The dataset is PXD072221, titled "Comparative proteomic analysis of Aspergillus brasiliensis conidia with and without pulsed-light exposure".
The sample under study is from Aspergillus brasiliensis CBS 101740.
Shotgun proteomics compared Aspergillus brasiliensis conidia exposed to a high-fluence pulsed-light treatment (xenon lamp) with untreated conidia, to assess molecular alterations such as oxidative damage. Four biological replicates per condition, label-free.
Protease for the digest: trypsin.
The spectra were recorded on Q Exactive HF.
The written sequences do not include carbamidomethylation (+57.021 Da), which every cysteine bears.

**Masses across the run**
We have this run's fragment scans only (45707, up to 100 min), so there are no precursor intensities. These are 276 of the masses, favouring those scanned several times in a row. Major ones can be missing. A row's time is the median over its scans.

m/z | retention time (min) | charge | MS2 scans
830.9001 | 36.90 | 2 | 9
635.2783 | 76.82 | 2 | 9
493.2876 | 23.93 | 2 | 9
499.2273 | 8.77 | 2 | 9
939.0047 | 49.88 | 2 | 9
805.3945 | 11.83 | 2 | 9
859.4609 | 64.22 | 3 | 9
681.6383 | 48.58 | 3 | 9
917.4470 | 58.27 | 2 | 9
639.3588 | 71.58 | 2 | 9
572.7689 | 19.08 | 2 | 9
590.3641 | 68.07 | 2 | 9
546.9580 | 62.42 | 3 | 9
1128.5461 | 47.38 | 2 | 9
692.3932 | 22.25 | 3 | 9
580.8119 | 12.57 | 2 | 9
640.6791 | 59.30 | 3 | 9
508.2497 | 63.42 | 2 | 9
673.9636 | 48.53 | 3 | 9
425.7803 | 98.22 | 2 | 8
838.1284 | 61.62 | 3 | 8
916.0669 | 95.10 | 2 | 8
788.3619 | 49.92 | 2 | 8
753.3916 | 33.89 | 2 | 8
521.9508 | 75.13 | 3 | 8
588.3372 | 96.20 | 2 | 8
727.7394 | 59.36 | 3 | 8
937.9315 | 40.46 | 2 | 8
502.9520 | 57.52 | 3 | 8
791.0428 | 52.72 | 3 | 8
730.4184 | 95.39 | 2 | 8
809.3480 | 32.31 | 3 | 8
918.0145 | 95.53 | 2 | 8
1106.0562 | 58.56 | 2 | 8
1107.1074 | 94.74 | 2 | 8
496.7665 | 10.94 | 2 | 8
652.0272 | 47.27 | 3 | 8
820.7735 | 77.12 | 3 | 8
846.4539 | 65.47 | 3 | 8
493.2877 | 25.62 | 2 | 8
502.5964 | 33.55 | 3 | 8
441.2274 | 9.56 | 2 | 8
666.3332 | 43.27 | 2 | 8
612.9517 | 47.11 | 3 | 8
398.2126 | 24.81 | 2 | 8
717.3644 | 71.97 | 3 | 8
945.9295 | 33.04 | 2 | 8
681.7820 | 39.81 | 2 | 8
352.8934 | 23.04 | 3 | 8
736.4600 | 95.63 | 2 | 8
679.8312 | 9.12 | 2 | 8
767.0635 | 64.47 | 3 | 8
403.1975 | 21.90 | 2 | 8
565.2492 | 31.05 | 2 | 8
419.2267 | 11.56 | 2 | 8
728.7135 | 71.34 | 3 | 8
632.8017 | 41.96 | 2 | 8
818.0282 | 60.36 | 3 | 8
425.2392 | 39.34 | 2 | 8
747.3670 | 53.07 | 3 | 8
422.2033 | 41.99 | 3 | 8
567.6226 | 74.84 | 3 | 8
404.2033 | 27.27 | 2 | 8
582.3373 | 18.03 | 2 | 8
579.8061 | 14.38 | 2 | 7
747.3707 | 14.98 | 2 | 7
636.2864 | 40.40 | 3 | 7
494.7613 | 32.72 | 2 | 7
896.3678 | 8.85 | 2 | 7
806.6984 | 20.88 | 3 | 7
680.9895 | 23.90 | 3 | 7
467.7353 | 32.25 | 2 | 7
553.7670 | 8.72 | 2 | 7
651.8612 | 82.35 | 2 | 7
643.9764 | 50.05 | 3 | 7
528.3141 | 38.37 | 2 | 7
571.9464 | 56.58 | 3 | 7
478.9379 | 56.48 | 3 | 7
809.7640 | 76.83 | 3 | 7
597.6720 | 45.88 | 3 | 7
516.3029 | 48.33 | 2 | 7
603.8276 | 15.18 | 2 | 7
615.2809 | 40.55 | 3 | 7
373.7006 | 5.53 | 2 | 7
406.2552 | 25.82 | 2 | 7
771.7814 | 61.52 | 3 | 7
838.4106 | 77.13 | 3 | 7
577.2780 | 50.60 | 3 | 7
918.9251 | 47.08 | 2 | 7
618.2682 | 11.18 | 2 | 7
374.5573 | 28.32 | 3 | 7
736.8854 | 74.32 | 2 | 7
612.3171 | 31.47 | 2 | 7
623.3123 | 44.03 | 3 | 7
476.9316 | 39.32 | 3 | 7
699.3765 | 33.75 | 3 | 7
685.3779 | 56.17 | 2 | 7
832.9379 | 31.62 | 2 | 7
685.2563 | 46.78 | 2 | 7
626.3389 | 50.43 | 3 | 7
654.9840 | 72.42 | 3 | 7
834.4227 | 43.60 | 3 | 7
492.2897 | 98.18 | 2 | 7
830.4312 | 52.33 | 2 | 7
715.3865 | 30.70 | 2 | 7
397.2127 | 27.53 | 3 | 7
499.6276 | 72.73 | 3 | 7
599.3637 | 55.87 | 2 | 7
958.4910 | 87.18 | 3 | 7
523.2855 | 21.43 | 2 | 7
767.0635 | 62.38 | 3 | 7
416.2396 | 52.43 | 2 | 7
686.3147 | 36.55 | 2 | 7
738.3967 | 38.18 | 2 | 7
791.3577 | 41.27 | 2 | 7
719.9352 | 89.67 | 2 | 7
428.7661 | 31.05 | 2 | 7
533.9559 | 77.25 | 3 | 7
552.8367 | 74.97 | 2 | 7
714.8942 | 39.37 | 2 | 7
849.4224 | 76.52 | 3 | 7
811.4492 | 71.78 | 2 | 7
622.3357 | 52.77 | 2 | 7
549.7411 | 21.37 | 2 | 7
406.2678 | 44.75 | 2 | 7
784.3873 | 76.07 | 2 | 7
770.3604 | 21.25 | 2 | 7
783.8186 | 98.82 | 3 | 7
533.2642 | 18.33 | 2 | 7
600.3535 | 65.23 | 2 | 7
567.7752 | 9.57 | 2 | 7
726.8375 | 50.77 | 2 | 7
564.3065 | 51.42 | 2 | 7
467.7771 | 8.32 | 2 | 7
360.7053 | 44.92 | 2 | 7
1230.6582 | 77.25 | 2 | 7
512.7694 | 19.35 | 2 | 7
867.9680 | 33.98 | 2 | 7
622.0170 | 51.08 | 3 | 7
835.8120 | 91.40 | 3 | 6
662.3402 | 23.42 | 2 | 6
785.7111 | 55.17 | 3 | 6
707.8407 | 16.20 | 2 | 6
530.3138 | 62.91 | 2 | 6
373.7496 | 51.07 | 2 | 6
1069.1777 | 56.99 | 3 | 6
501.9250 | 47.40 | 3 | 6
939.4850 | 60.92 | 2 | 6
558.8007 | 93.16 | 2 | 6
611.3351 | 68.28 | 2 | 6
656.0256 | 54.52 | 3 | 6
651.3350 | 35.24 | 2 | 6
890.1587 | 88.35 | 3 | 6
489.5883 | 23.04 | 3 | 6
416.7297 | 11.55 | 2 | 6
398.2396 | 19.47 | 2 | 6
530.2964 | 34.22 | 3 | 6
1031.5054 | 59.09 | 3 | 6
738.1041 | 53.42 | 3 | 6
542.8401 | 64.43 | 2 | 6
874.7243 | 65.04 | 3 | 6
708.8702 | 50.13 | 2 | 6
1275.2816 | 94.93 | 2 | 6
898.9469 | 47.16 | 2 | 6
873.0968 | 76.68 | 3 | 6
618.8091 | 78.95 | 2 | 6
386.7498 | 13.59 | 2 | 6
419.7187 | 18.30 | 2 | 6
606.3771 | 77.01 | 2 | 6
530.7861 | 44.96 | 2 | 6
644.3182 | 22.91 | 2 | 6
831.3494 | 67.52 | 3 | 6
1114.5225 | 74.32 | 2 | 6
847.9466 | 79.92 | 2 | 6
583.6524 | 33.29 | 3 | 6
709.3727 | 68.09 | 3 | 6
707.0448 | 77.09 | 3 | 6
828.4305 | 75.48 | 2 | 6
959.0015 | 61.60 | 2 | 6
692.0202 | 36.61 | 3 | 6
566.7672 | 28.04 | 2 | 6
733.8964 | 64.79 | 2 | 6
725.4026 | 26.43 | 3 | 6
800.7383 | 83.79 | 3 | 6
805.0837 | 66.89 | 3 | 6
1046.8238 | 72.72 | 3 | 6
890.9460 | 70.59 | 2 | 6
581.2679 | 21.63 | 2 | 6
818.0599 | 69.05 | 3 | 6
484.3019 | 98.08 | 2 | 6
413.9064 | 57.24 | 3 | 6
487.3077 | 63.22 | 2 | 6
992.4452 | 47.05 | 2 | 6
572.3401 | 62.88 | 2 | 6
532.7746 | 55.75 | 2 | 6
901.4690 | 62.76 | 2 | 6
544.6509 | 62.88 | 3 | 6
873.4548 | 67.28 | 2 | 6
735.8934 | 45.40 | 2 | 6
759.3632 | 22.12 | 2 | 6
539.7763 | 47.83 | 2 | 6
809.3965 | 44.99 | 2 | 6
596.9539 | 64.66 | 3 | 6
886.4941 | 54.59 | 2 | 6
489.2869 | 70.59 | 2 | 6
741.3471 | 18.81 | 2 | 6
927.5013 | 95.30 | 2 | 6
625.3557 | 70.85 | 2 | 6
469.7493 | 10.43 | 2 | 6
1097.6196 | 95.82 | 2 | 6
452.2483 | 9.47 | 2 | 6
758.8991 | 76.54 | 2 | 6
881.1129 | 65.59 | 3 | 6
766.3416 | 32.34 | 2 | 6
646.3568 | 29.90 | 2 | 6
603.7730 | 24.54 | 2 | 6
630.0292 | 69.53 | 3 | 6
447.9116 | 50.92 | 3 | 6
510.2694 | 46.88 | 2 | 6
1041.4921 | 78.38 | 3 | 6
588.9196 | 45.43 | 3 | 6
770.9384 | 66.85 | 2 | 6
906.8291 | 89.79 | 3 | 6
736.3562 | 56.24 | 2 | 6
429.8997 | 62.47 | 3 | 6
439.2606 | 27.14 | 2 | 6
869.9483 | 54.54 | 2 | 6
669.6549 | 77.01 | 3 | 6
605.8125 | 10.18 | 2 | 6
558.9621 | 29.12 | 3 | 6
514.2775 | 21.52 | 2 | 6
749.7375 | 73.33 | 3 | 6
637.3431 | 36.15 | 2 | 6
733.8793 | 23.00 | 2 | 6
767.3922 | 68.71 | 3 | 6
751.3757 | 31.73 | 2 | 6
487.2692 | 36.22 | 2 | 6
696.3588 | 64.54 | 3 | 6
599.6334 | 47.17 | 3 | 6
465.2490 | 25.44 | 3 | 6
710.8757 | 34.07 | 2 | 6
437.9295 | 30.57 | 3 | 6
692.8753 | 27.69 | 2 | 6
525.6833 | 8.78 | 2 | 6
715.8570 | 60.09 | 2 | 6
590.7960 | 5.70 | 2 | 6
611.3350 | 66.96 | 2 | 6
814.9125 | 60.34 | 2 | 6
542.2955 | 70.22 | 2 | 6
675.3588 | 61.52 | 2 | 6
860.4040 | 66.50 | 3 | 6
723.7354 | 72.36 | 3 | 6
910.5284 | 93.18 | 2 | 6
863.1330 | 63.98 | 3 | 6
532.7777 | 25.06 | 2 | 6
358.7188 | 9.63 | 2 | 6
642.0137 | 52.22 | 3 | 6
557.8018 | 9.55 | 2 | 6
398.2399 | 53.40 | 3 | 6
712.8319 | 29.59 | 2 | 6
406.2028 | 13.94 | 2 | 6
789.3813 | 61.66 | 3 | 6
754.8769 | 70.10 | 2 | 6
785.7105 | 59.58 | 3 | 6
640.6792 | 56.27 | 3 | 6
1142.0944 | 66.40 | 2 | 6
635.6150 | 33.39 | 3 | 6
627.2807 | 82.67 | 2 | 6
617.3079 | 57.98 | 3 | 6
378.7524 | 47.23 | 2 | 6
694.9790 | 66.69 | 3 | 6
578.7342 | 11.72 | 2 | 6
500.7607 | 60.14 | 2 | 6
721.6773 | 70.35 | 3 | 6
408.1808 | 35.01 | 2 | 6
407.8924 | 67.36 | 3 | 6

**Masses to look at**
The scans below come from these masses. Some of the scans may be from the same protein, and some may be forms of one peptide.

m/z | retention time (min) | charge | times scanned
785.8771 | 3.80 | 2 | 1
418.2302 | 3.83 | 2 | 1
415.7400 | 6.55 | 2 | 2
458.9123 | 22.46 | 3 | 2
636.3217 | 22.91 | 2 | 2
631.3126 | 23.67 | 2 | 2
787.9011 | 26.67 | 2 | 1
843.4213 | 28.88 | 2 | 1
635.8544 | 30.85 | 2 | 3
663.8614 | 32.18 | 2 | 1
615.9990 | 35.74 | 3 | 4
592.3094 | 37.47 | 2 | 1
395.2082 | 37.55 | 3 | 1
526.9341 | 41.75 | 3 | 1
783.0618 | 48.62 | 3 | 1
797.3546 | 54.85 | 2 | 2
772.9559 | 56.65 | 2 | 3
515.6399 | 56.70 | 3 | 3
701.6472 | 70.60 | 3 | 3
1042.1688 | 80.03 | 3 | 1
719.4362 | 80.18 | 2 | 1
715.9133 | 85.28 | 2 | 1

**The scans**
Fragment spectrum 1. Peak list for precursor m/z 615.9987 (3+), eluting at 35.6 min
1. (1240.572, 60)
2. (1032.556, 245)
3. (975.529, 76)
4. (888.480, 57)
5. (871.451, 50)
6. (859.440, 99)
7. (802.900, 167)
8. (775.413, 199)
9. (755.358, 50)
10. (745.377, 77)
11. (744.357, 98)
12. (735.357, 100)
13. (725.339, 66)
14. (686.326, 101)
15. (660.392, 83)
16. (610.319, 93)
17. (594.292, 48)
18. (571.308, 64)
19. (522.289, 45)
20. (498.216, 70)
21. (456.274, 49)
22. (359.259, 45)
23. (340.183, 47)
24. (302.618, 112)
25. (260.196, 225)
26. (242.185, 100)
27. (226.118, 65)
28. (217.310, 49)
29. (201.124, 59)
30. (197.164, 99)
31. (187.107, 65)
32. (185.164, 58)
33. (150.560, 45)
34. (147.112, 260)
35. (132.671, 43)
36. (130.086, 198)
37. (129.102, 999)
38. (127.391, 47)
Fragment matches: y(1) +K 147.112 | y(2) +I 260.196 | y(3) +V 359.259 | y(6) +EAT 660.392 | y(7) +D 775.413 | y(8) +L 888.480 | y(9) +S 975.529 | y(10) +G 1032.556 | y(14)++ 745.377 | y(15)++ +D 802.900 | y(16)++ +L 859.440 | b(2) +KL 242.185 | b(4) +DV 456.274 | b(5) +D 571.308 | b(6) +D 686.326 | b(8) +KG 871.451 | b(14)++ 744.357 | y(1)-H2O 129.102 | y(1)-NH3 130.086 | b(3)-NH3 340.183 | b(14)-H2O++ 735.357 | p-NH3+++ 610.319 | internal SL 201.124
Peptide call: KLDVDDKGSLDEATVIK - confident, 99%
From: Fimbrin (ASPBRDRAFT_59044, A0A1L9U7G7)

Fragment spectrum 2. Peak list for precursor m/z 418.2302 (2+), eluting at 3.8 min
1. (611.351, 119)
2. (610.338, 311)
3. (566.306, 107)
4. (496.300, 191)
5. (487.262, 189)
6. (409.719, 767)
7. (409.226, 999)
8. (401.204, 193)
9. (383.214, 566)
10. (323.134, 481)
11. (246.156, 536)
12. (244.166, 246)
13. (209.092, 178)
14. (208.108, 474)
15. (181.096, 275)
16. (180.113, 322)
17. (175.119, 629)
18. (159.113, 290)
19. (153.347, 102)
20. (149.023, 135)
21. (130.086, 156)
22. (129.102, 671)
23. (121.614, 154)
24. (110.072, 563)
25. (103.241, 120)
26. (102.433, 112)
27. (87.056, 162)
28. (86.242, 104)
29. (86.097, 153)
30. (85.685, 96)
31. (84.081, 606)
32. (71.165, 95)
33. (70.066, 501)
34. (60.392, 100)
Fragment matches: y(1) +R 175.119 | y(2) +A 246.156 | y(3) +H 383.214 | y(4) +L 496.300 | y(5) +N 610.338 | b(2)-H2O 208.108 | b(2)-NH3 209.092 | b(3)-NH3 323.134 | p-H2O++ 409.226 | p-NH3++ 409.719 | immonium P 70.066 | immonium L/I 86.097 | immonium N 87.056 | immonium H 110.072
Peptide call: QPNLHAR - confident, 98%
From: Mitochondrial outer membrane protein porin (ASPBRDRAFT_31085, A0A1L9UIC0)

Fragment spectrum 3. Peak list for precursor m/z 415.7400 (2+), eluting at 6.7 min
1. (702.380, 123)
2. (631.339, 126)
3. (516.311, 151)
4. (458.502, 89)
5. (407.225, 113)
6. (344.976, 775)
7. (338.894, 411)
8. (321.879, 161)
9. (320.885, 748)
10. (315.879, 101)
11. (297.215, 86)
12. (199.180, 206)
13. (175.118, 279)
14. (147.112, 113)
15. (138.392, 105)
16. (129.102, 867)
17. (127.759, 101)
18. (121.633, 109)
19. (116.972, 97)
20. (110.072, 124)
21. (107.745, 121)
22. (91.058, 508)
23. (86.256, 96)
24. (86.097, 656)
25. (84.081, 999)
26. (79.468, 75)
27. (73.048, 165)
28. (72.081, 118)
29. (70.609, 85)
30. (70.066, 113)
Fragment matches: y(1) +R 175.118 | y(4) +ELV 516.311 | y(5) +D 631.339 | y(6) +A 702.380 | p-NH3++ 407.225 | immonium V 72.081 | immonium K-NH3 84.081 | immonium L/I 86.097
Peptide call: KADELVR - fairly confident, 90%
From: aspartate transaminase (ASPBRDRAFT_125145, A0A1L9UJE3)

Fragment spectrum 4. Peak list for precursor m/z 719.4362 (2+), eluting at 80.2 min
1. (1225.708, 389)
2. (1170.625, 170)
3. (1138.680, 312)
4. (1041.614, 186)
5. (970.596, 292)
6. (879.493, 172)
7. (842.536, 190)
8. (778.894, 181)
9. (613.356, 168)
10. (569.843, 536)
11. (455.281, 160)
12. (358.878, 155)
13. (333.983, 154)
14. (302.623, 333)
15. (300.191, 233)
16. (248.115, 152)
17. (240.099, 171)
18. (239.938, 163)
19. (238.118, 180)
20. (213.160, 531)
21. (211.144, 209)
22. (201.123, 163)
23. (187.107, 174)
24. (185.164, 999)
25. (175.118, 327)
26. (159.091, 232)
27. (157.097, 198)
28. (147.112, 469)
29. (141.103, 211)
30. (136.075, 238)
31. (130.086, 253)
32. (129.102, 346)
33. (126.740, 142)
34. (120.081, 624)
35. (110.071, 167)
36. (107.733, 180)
Fragment matches: y(1) +K 147.112 | y(7) 842.536 | y(8) +Q 970.596 | y(9) +A 1041.614 | y(10) +P 1138.680 | y(10)++ 569.843 | y(11) +S 1225.708 | y(11)++ 613.356 | b(2) +VI 213.160 | b(3) +S 300.191 | y(1)-H2O 129.102 | y(1)-NH3 130.086 | a(2) 185.164 | internal IS 201.123
Peptide call: VISPAQQLLEVIK - confident, 99%
From: SH3 domain-containing protein (ASPBRDRAFT_182487, A0A1L9UCU0)

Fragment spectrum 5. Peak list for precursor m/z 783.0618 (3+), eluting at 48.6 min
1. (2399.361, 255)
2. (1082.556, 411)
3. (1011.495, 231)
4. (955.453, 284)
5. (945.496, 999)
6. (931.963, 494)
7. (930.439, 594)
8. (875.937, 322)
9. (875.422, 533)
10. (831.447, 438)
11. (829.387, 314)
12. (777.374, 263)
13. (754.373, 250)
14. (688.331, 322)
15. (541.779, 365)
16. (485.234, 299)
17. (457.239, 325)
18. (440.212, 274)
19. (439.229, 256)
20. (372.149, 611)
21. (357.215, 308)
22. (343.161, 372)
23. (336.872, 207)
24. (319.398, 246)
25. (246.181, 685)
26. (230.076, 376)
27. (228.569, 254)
Fragment matches: y(2) +VK 246.181 | y(8) 831.447 | y(9) +N 945.496 | y(10) +H 1082.556 | y(10)++ 541.779 | y(13)++ +DFY 754.373 | y(15)++ +NK 875.422 | y(16)++ +L 931.963 | b(4) 372.149 | b(5) +L 485.234 | b(17)++ 930.439 | y(3)-H2O 357.215 | y(12)-NH3++ 688.331 | b(15)-NH3++ 829.387 | a(5) 457.239 | p-NH3+++ 777.374 | internal ND 230.076 | internal NDL 343.161
Peptide call: AANDLLNKDFYHNSAANLEVK - fairly confident, 90%
From: Mitochondrial outer membrane protein porin (ASPBRDRAFT_31085, A0A1L9UIC0)

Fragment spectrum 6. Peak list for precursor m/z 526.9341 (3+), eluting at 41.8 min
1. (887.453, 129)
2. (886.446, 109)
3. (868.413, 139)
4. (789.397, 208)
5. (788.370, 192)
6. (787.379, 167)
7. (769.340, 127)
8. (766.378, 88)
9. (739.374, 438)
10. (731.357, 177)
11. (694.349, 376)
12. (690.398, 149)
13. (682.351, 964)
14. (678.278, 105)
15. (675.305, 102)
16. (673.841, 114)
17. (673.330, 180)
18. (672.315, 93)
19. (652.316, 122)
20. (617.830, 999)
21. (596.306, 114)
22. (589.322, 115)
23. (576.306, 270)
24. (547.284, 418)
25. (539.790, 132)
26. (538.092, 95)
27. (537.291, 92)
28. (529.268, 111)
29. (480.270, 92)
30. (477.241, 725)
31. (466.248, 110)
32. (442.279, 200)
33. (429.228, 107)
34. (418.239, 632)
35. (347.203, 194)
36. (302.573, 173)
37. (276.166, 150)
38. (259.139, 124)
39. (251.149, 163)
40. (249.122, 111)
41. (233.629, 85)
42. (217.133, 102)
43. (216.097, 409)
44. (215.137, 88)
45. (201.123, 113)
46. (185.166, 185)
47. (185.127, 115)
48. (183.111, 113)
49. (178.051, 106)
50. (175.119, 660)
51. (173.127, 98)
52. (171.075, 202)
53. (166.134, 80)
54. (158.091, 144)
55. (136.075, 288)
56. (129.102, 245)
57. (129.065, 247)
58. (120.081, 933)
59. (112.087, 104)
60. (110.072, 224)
Fragment matches: y(1) +R 175.119 | y(2) +T 276.166 | y(3) +A 347.203 | y(4) +A 418.239 | y(5) +E 547.284 | y(6) +F 694.349 | y(9)++ +REV 539.790 | y(10)++ +V 589.322 | y(11)++ +G 617.830 | y(12)++ +E 682.351 | y(13)++ +N 739.374 | b(2) +TN 216.097 | b(12)++ 652.316 | y(1)-NH3 158.091 | y(2)-NH3 259.139 | y(5)-H2O 529.268 | y(12)-NH3++ 673.841 | b(7)-NH3 769.340 | b(8)-NH3 868.413 | immonium R-NH3 112.087 | immonium F 120.081
Peptide call: TNEGVREVFEAATR - confident, 99%
From: GTP-binding protein rhoA (ASPBRDRAFT_44979, A0A1L9UGC6)
Looks chimeric with: KSEVDDIVLVGGSTR (3+, m/z 525.62): y(5) 477.241 | y(6) 576.306 | b(7) 787.379 | b(8) 886.446

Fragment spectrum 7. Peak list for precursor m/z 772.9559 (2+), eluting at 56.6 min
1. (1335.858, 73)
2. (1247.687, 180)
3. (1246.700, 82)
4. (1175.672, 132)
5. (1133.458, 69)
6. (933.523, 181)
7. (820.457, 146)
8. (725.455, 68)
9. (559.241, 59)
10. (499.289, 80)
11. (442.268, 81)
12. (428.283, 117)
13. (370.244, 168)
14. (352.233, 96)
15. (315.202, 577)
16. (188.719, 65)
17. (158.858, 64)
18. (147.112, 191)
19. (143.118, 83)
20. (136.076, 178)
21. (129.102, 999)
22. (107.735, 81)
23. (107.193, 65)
Fragment matches: y(1) +K 147.112 | y(3) +PA 315.202 | y(4) +L 428.283 | y(7) +TQY 820.457 | y(8) +L 933.523 | y(10) +EI 1175.672 | y(11) +A 1246.700 | b(4) 370.244 | b(5) +E 499.289 | b(7) +IL 725.455 | y(1)-H2O 129.102 | b(4)-H2O 352.233 | a(2) 143.118 | internal LKAE 442.268 | immonium Y 136.076
Peptide call: GLKAEILTQYLPAK - confident, 99%
From: Mitochondrial outer membrane protein porin (ASPBRDRAFT_31085, A0A1L9UIC0)

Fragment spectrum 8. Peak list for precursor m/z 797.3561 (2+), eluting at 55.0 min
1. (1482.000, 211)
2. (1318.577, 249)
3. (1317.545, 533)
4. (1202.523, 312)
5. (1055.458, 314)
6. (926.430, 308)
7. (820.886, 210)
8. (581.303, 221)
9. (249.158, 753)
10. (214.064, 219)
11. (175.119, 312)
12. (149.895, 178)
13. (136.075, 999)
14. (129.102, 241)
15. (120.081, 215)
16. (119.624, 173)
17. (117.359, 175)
Fragment matches: y(1) +R 175.119 | y(5) 581.303 | y(8) +ESE 926.430 | y(9) +E 1055.458 | y(10) +F 1202.523 | y(11) +D 1317.545 | a(2) 249.158 | immonium F 120.081 | immonium Y 136.075
Peptide call: YLDFEESEGSYVR - confident, 99%
From: Pre-mRNA-splicing ATP-dependent RNA helicase PRP28 (ASPBRDRAFT_55768, A0A1L9UHM7)

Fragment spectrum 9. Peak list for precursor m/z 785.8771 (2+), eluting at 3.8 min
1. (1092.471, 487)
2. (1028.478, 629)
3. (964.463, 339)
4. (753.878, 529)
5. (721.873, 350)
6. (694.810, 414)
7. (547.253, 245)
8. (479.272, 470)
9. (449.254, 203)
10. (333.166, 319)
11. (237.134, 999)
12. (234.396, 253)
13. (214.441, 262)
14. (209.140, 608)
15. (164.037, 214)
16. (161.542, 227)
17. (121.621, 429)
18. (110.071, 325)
Fragment matches: y(10) 1092.471 | b(2) +HV 237.134 | b(4) +NK 479.272 | y(10)-CH4SO 1028.478 | b(3)-H2O 333.166 | a(2) 209.140 | p-CH4SO++ 753.878 | immonium H 110.071
Peptide call: HVNKPPVSGGEM(+15.99)M(+15.99)R - tentative, 60% / something else - tentative, 40%
From: Fimbrin (ASPBRDRAFT_59044, A0A1L9U7G7), if the peptide is right

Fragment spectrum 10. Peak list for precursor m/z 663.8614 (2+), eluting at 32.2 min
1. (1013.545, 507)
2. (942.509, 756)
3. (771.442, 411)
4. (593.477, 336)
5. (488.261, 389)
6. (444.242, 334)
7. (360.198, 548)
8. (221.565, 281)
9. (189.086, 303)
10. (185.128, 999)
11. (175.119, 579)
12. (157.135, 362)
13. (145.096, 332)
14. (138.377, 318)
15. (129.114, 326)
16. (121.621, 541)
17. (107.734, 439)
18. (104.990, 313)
Fragment matches: y(1) +R 175.119 | y(3) +AN 360.198 | y(4) +Q 488.261 | y(7) +GLI 771.442 | y(9) +GN 942.509 | y(10) +A 1013.545 | b(2) +LA 185.128 | a(2) 157.135 | immonium R 129.114
Peptide call: LAEAGNGLIQANR - confident, 99%
From: methionine--tRNA ligase (ASPBRDRAFT_54118, A0A1L9UQX2)

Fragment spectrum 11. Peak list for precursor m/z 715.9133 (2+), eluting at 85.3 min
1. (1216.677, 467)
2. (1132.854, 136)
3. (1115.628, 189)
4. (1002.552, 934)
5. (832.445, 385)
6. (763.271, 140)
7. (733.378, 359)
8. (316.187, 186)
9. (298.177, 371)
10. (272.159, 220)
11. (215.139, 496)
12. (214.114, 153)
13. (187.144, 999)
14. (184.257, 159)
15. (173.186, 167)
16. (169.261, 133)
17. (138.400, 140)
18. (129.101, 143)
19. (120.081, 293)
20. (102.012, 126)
Fragment matches: y(5) 733.378 | y(6) +V 832.445 | y(8) +GL 1002.552 | y(9) +L 1115.628 | y(10) +T 1216.677 | b(2) +TL 215.139 | b(3) +T 316.187 | b(3)-H2O 298.177 | a(2) 187.144 | internal TLG 272.159
Peptide call: TLTLGLVWQLMR - fairly confident, 90%
From: Fimbrin (ASPBRDRAFT_59044, A0A1L9U7G7)

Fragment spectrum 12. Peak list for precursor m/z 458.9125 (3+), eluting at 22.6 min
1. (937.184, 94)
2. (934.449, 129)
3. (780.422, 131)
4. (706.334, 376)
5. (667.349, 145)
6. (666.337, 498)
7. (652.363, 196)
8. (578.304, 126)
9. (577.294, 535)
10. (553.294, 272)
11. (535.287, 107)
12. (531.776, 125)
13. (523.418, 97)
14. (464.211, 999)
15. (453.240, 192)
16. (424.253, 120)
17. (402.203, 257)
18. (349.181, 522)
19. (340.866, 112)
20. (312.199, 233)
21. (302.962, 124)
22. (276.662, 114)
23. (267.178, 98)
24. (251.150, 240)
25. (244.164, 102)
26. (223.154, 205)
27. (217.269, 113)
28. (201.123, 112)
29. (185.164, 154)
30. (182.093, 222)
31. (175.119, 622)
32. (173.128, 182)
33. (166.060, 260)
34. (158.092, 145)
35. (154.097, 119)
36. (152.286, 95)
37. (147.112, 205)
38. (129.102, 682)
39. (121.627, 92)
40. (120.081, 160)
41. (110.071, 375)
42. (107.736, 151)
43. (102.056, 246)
Fragment matches: y(1) +R 175.119 | y(3) +SS 349.181 | y(4) +D 464.211 | y(5) +L 577.294 | y(6) +E 706.334 | y(8) +EV 934.449 | y(9)++ +K 531.776 | y(1)-NH3 158.092 | b(2)-H2O 182.093 | b(4)-NH3 424.253 | b(5)-NH3 553.294 | b(5)-H2O++ 276.662 | b(6)-NH3 652.363 | b(7)-H2O 780.422 | p-NH3+++ 453.240 | immonium E 102.056
Peptide call: QALKEVELDSSR - confident, 99%
From: Fimbrin (ASPBRDRAFT_59044, A0A1L9U7G7)

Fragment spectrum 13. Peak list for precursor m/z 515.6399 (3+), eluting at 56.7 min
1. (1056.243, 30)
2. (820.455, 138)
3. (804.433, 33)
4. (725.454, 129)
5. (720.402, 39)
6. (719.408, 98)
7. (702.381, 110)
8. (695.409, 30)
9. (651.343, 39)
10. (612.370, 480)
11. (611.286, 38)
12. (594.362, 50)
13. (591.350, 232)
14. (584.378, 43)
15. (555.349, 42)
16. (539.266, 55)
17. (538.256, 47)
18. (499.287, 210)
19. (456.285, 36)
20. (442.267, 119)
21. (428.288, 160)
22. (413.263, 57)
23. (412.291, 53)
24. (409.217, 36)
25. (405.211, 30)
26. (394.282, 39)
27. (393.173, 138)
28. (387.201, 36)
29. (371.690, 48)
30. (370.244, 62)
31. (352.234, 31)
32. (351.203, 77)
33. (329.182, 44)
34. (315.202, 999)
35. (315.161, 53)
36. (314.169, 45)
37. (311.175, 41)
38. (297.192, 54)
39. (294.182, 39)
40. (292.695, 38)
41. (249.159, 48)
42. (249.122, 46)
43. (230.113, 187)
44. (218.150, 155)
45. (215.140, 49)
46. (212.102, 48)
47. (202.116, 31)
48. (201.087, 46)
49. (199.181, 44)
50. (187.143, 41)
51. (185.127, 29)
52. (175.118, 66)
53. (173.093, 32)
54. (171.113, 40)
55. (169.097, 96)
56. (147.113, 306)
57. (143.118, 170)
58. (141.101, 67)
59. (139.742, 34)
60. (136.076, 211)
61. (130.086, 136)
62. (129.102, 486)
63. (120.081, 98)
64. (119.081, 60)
The same neutral mass as scan 7, in a different charge state and at about the same time. Shared peaks include scan 7's b(4), b(5), b(7), y(1), y(3), y(4) and y(7).
Fragment matches: y(1) +K 147.113 | y(2) +A 218.150 | y(3) +P 315.202 | y(4) +L 428.288 | y(5) +Y 591.350 | y(6) +Q 719.408 | y(7) +T 820.455 | b(2) +GL 171.113 | b(4) +KA 370.244 | b(5) +E 499.287 | b(6) +I 612.370 | b(7) +L 725.454 | y(1)-H2O 129.102 | y(1)-NH3 130.086 | y(3)-H2O 297.192 | y(6)-NH3 702.381 | b(3)-H2O++ 141.101 | b(4)-H2O 352.234 | b(6)-H2O 594.362 | a(2) 143.118 | a(6) 584.378 | internal PA 169.097 | internal AE-CO 173.093 | internal LT-CO 187.143 | internal AE 201.087 | internal TQ-CO 202.116 | internal TQ-H2O 212.102 | internal LT 215.140 | internal TQ 230.113 | internal AEI 314.169 | internal KAE 329.182 | internal QYL 405.211 | internal LKAE 442.267 | internal ILTQ 456.285 | immonium Y 136.076
Peptide call: GLKAEILTQYLPAK - confident, 99%
From: Mitochondrial outer membrane protein porin (ASPBRDRAFT_31085, A0A1L9UIC0)

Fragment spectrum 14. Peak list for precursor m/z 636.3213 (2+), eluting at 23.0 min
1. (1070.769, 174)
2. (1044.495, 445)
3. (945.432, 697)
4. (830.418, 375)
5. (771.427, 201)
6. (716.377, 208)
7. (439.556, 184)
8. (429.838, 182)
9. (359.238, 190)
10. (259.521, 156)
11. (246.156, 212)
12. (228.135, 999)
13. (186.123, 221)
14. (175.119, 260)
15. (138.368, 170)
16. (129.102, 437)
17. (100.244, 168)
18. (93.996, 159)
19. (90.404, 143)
Fragment matches: y(1) +R 175.119 | y(2) +A 246.156 | y(3) +I 359.238 | y(6) +NQD 716.377 | y(7) +N 830.418 | y(8) +D 945.432 | y(9) +V 1044.495 | b(2) +IN 228.135
Peptide call: INVDNNQDIAR - confident, 99%
From: Thioredoxin domain-containing protein (ASPBRDRAFT_179185, A0A1L9UHG2)

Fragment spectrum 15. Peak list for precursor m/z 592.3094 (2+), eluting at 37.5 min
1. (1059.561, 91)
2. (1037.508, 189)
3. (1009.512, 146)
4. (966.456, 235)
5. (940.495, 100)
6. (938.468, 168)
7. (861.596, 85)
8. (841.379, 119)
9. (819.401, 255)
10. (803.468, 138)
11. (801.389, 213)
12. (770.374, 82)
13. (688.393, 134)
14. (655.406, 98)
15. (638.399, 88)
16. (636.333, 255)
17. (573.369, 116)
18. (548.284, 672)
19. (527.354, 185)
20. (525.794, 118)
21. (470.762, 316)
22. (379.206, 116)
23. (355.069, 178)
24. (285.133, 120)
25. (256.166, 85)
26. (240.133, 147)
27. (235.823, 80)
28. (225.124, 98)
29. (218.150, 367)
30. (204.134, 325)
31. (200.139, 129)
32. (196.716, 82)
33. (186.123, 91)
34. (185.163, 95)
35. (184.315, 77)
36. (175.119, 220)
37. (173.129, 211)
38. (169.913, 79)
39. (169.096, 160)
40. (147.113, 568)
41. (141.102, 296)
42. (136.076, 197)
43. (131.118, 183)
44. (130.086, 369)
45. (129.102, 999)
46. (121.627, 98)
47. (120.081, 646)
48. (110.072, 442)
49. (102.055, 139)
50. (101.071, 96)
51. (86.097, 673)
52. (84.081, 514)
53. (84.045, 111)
Fragment matches: y(1) +K 147.113 | y(2) +A 218.150 | y(6) 636.333 | b(4) 548.284 | b(7) +PSS 819.401 | b(8) +F 966.456 | b(9) +A 1037.508 | y(1)-H2O 129.102 | y(1)-NH3 130.086 | y(2)-H2O 200.139 | b(7)-H2O 801.389 | a(8) 938.468 | a(9) 1009.512 | immonium K-NH3 84.081 | immonium L/I 86.097 | immonium F 120.081 | immonium Y 136.076
Peptide call: YRLDPSSFAK - fairly confident, 90%
From: Mitochondrial outer membrane protein porin (ASPBRDRAFT_31085, A0A1L9UIC0)

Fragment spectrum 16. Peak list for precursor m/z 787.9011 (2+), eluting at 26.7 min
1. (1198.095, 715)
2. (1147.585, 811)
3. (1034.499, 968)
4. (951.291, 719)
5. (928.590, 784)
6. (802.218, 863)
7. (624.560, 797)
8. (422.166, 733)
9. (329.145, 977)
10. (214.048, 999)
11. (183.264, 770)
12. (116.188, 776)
Fragment matches: y(9) 1034.499 | y(10) +L 1147.585 | b(3) +AEQ 329.145
Peptide call: AEQVLTNADKLGCR - tentative, 60% / something else - tentative, 40%
From: Fimbrin (ASPBRDRAFT_59044, A0A1L9U7G7), if the peptide is right

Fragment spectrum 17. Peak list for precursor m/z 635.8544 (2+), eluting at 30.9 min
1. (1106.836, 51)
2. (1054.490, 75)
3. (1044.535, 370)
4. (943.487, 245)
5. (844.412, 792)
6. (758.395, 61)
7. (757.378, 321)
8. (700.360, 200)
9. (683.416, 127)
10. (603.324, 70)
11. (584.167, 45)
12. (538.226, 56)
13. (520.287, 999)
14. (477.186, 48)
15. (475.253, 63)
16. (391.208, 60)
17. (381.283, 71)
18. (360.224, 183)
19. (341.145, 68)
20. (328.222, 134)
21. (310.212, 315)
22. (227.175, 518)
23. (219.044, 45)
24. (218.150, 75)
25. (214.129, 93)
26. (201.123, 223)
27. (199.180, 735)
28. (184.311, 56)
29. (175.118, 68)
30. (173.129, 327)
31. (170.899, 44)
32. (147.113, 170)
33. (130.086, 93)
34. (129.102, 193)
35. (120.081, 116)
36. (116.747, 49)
Fragment matches: y(1) +K 147.113 | y(2) +A 218.150 | y(4) +AA 360.224 | y(5) +D 475.253 | y(7) +PQ 700.360 | y(8) +G 757.378 | y(9) +S 844.412 | y(10) +V 943.487 | y(11) +T 1044.535 | b(2) +IL 227.175 | b(3) +T 328.222 | y(1)-H2O 129.102 | y(1)-NH3 130.086 | y(2)-NH3 201.123 | b(3)-H2O 310.212 | a(2) 199.180 | internal PQD 341.145
Peptide call: ILTVSGPQDAAAK - confident, 99%
From: K Homology domain-containing protein (ASPBRDRAFT_142001, A0A1L9V1K4)

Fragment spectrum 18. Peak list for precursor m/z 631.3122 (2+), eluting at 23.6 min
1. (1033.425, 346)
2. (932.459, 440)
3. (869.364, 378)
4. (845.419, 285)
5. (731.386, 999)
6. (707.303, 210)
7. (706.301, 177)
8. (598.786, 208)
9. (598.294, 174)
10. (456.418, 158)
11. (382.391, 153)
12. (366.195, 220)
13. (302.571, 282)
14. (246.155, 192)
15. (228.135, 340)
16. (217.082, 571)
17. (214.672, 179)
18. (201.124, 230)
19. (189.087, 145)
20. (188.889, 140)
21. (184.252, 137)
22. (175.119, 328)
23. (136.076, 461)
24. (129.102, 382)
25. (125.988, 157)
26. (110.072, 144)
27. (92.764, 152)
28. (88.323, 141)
Fragment matches: y(1) +R 175.119 | y(2) +A 246.155 | y(7) 731.386 | y(7)++ 366.195 | y(8) +N 845.419 | y(9) +S 932.459 | b(2) +SE 217.082 | a(2) 189.087 | internal IS 201.124 | immonium Y 136.076
Peptide call: SEISNPPAYGAR - confident, 99%
From: aspartate transaminase (ASPBRDRAFT_125145, A0A1L9UJE3)

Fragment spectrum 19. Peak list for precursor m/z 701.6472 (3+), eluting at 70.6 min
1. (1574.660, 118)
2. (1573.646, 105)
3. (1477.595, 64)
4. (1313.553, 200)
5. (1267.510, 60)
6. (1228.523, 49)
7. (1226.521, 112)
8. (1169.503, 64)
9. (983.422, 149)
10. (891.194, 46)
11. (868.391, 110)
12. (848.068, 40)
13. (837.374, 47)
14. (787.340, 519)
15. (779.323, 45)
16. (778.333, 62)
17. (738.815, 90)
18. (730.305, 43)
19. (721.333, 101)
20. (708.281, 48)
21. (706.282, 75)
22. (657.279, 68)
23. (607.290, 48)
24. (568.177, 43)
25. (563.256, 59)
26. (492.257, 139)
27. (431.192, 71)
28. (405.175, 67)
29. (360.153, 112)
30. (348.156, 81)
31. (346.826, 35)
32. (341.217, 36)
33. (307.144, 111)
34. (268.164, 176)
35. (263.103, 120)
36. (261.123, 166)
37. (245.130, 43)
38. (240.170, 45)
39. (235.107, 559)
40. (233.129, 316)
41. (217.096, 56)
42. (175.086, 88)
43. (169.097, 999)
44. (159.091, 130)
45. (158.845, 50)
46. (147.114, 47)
Fragment matches: no ion series assigned
Peptide call: not identified

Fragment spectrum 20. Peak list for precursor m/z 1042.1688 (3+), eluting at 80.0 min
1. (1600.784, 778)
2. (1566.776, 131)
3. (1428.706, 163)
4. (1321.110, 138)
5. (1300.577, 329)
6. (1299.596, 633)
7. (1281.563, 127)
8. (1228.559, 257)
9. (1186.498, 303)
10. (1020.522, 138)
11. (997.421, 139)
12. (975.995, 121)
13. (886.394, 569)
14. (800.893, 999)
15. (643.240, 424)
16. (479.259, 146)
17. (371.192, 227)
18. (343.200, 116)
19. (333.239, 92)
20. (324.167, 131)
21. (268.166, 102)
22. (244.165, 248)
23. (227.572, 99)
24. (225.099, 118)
Fragment matches: y(2) +PK 244.165 | y(7) 886.394 | y(12) 1428.706 | b(2) +SH 225.099 | b(3) +V 324.167 | b(11) 1186.498 | b(12) +I 1299.596 | y(8)-NH3 997.421 | b(12)-H2O 1281.563 | internal PAV 268.166 | internal TIQ 343.200 | internal PEDWD 643.240
Peptide call: SHVLGFDEADDIPAVQTVTIQPEDWDPK as its M+2 isotope - leaning, 80% / SHVLGFDEADDIPAVQ(+0.98)TVTIQPEDWDPK as its M+1 isotope - doubtful, 10%
A deamidated peptide is hard to tell from a heavier isotope of the unmodified one.
From: Thioredoxin domain-containing protein (ASPBRDRAFT_179185, A0A1L9UHG2)

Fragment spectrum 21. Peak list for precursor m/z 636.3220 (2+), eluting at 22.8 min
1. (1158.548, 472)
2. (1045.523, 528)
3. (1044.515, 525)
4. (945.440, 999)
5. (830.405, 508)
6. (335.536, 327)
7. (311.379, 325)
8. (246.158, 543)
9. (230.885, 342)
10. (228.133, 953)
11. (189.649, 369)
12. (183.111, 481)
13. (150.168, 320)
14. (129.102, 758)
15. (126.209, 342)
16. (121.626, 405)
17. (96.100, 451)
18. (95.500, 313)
Same precursor as scan 14 and at about the same time. Shared peaks include that scan's b(2), y(2), y(7), y(8) and y(9).
Fragment matches: y(2) +AR 246.158 | y(7) 830.405 | y(8) +D 945.440 | y(9) +V 1044.515 | y(10) +N 1158.548 | b(2) +IN 228.133 | y(9) 13C 1045.523
Peptide call: INVDNNQDIAR - confident, 99%
From: Thioredoxin domain-containing protein (ASPBRDRAFT_179185, A0A1L9UHG2)

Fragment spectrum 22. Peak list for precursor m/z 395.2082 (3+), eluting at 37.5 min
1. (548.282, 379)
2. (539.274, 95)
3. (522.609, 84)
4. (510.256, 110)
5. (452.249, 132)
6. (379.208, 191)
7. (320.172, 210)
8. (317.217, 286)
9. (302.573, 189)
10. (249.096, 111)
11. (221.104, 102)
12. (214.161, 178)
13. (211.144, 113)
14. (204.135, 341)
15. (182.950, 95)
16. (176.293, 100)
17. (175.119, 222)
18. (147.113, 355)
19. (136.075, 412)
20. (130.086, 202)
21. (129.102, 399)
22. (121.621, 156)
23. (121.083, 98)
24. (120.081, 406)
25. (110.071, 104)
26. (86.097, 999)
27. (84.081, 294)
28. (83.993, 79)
Fragment matches: y(1) +K 147.113 | y(4) +SFA 452.249 | b(2) +YR 320.172 | b(4) +LD 548.282 | y(1)-H2O 129.102 | y(1)-NH3 130.086 | b(9)-H2O++ 510.256 | immonium K-NH3 84.081 | immonium L/I 86.097 | immonium F 120.081 | immonium Y 136.075 | immonium F 13C 121.083
Peptide call: YRLDPSSFAK - confident, 99%
From: Mitochondrial outer membrane protein porin (ASPBRDRAFT_31085, A0A1L9UIC0)

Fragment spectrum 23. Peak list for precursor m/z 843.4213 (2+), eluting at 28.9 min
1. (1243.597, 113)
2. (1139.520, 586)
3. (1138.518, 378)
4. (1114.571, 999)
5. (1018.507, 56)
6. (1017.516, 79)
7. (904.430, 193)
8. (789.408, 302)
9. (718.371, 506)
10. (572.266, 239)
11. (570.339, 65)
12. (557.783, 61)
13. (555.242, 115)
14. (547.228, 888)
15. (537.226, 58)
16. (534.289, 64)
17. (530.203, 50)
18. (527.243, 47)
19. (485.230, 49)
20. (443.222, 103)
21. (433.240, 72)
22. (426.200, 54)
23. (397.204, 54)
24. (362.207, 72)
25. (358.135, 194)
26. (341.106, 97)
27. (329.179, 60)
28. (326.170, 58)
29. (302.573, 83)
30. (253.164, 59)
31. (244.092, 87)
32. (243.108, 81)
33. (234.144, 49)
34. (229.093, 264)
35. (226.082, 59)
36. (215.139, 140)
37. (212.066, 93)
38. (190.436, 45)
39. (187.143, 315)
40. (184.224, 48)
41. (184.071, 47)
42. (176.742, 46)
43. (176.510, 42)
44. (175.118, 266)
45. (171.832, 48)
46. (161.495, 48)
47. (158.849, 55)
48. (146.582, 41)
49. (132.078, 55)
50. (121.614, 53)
Fragment matches: y(2) +SK 234.144 | y(3) +Q 362.207 | y(4) +A 433.240 | y(5) +T 534.289 | y(7) +PS 718.371 | y(8) +A 789.408 | y(9) +D 904.430 | y(10) +L 1017.516 | y(11) +P 1114.571 | y(11)++ 557.783 | y(12) +E 1243.597 | b(2) +TL 215.139 | b(3) +N 329.179 | b(4) +N 443.222 | b(5) +E 572.266 | b(4)-NH3 426.200 | b(5)-NH3 555.242 | a(2) 187.143 | internal NE-H2O 226.082 | internal NN 229.093 | internal NE 244.092 | internal PLD 326.170 | internal NNE 358.135 | internal PLDA 397.204
Peptide call: TLNNEPLDAPSTAQSK - confident, 99%
From: K Homology domain-containing protein (ASPBRDRAFT_142001, A0A1L9V1K4)

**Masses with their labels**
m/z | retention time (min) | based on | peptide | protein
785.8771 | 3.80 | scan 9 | HVNKPPVSGGEM(+15.99)M(+15.99)R (uncertain) | Fimbrin (A0A1L9U7G7), if the peptide is right
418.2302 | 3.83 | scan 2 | QPNLHAR | Mitochondrial outer membrane protein porin (A0A1L9UIC0)
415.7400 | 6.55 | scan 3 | KADELVR | aspartate transaminase (A0A1L9UJE3)
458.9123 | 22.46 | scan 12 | QALKEVELDSSR | Fimbrin (A0A1L9U7G7)
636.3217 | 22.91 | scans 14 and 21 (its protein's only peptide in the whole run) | INVDNNQDIAR | Thioredoxin domain-containing protein (A0A1L9UHG2) (rests on one peptide)
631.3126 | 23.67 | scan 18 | SEISNPPAYGAR | aspartate transaminase (A0A1L9UJE3)
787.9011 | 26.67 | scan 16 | AEQVLTNADKLGCR (uncertain) | Fimbrin (A0A1L9U7G7), if the peptide is right
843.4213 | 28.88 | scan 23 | TLNNEPLDAPSTAQSK | K Homology domain-containing protein (A0A1L9V1K4)
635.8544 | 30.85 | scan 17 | ILTVSGPQDAAAK | K Homology domain-containing protein (A0A1L9V1K4)
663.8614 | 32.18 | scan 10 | LAEAGNGLIQANR | methionine--tRNA ligase (A0A1L9UQX2)
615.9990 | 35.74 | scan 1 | KLDVDDKGSLDEATVIK | Fimbrin (A0A1L9U7G7)
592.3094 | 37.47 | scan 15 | YRLDPSSFAK | Mitochondrial outer membrane protein porin (A0A1L9UIC0)
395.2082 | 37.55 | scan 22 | YRLDPSSFAK | Mitochondrial outer membrane protein porin (A0A1L9UIC0)
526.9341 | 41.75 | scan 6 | TNEGVREVFEAATR | GTP-binding protein rhoA (A0A1L9UGC6)
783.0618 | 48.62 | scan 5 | AANDLLNKDFYHNSAANLEVK | Mitochondrial outer membrane protein porin (A0A1L9UIC0)
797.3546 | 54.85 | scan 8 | YLDFEESEGSYVR | Pre-mRNA-splicing ATP-dependent RNA helicase PRP28 (A0A1L9UHM7)
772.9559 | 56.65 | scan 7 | GLKAEILTQYLPAK | Mitochondrial outer membrane protein porin (A0A1L9UIC0)
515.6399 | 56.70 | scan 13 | GLKAEILTQYLPAK | Mitochondrial outer membrane protein porin (A0A1L9UIC0)
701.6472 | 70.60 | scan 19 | not assigned | -
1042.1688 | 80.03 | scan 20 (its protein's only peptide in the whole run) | SHVLGFDEADDIPAVQTVTIQPEDWDPK as its M+2 isotope (uncertain) | Thioredoxin domain-containing protein (A0A1L9UHG2) (rests on one peptide)
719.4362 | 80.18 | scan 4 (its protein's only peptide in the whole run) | VISPAQQLLEVIK | SH3 domain-containing protein (A0A1L9UCU0) (rests on one peptide)
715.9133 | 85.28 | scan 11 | TLTLGLVWQLMR | Fimbrin (A0A1L9U7G7)

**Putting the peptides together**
- Scans 1, 11 and 12: 3 peptides of Fimbrin (ASPBRDRAFT_59044, A0A1L9U7G7). These scans cover residues 30-46, 61-72 and 507-518 of its 647 residues. Scans 9 and 16 may belong here too.
- Scans 2, 5, 7, 13, 15 and 22: 4 peptides of Mitochondrial outer membrane protein porin (ASPBRDRAFT_31085, A0A1L9UIC0). These scans cover residues 13-33, 160-173, 186-192 and 292-301 of its 350 residues.
- Scans 3 and 18: 2 peptides of aspartate transaminase (ASPBRDRAFT_125145, A0A1L9UJE3). These scans cover residues 60-66 and 299-310 of its 418 residues.
- Scans 14, 20 and 21: 2 peptides of Thioredoxin domain-containing protein (ASPBRDRAFT_179185, A0A1L9UHG2). These scans cover residues 60-70 and 243-270 of its 332 residues.
- Scans 17 and 23: 2 peptides of K Homology domain-containing protein (ASPBRDRAFT_142001, A0A1L9V1K4). These scans cover residues 154-166 and 174-189 of its 462 residues.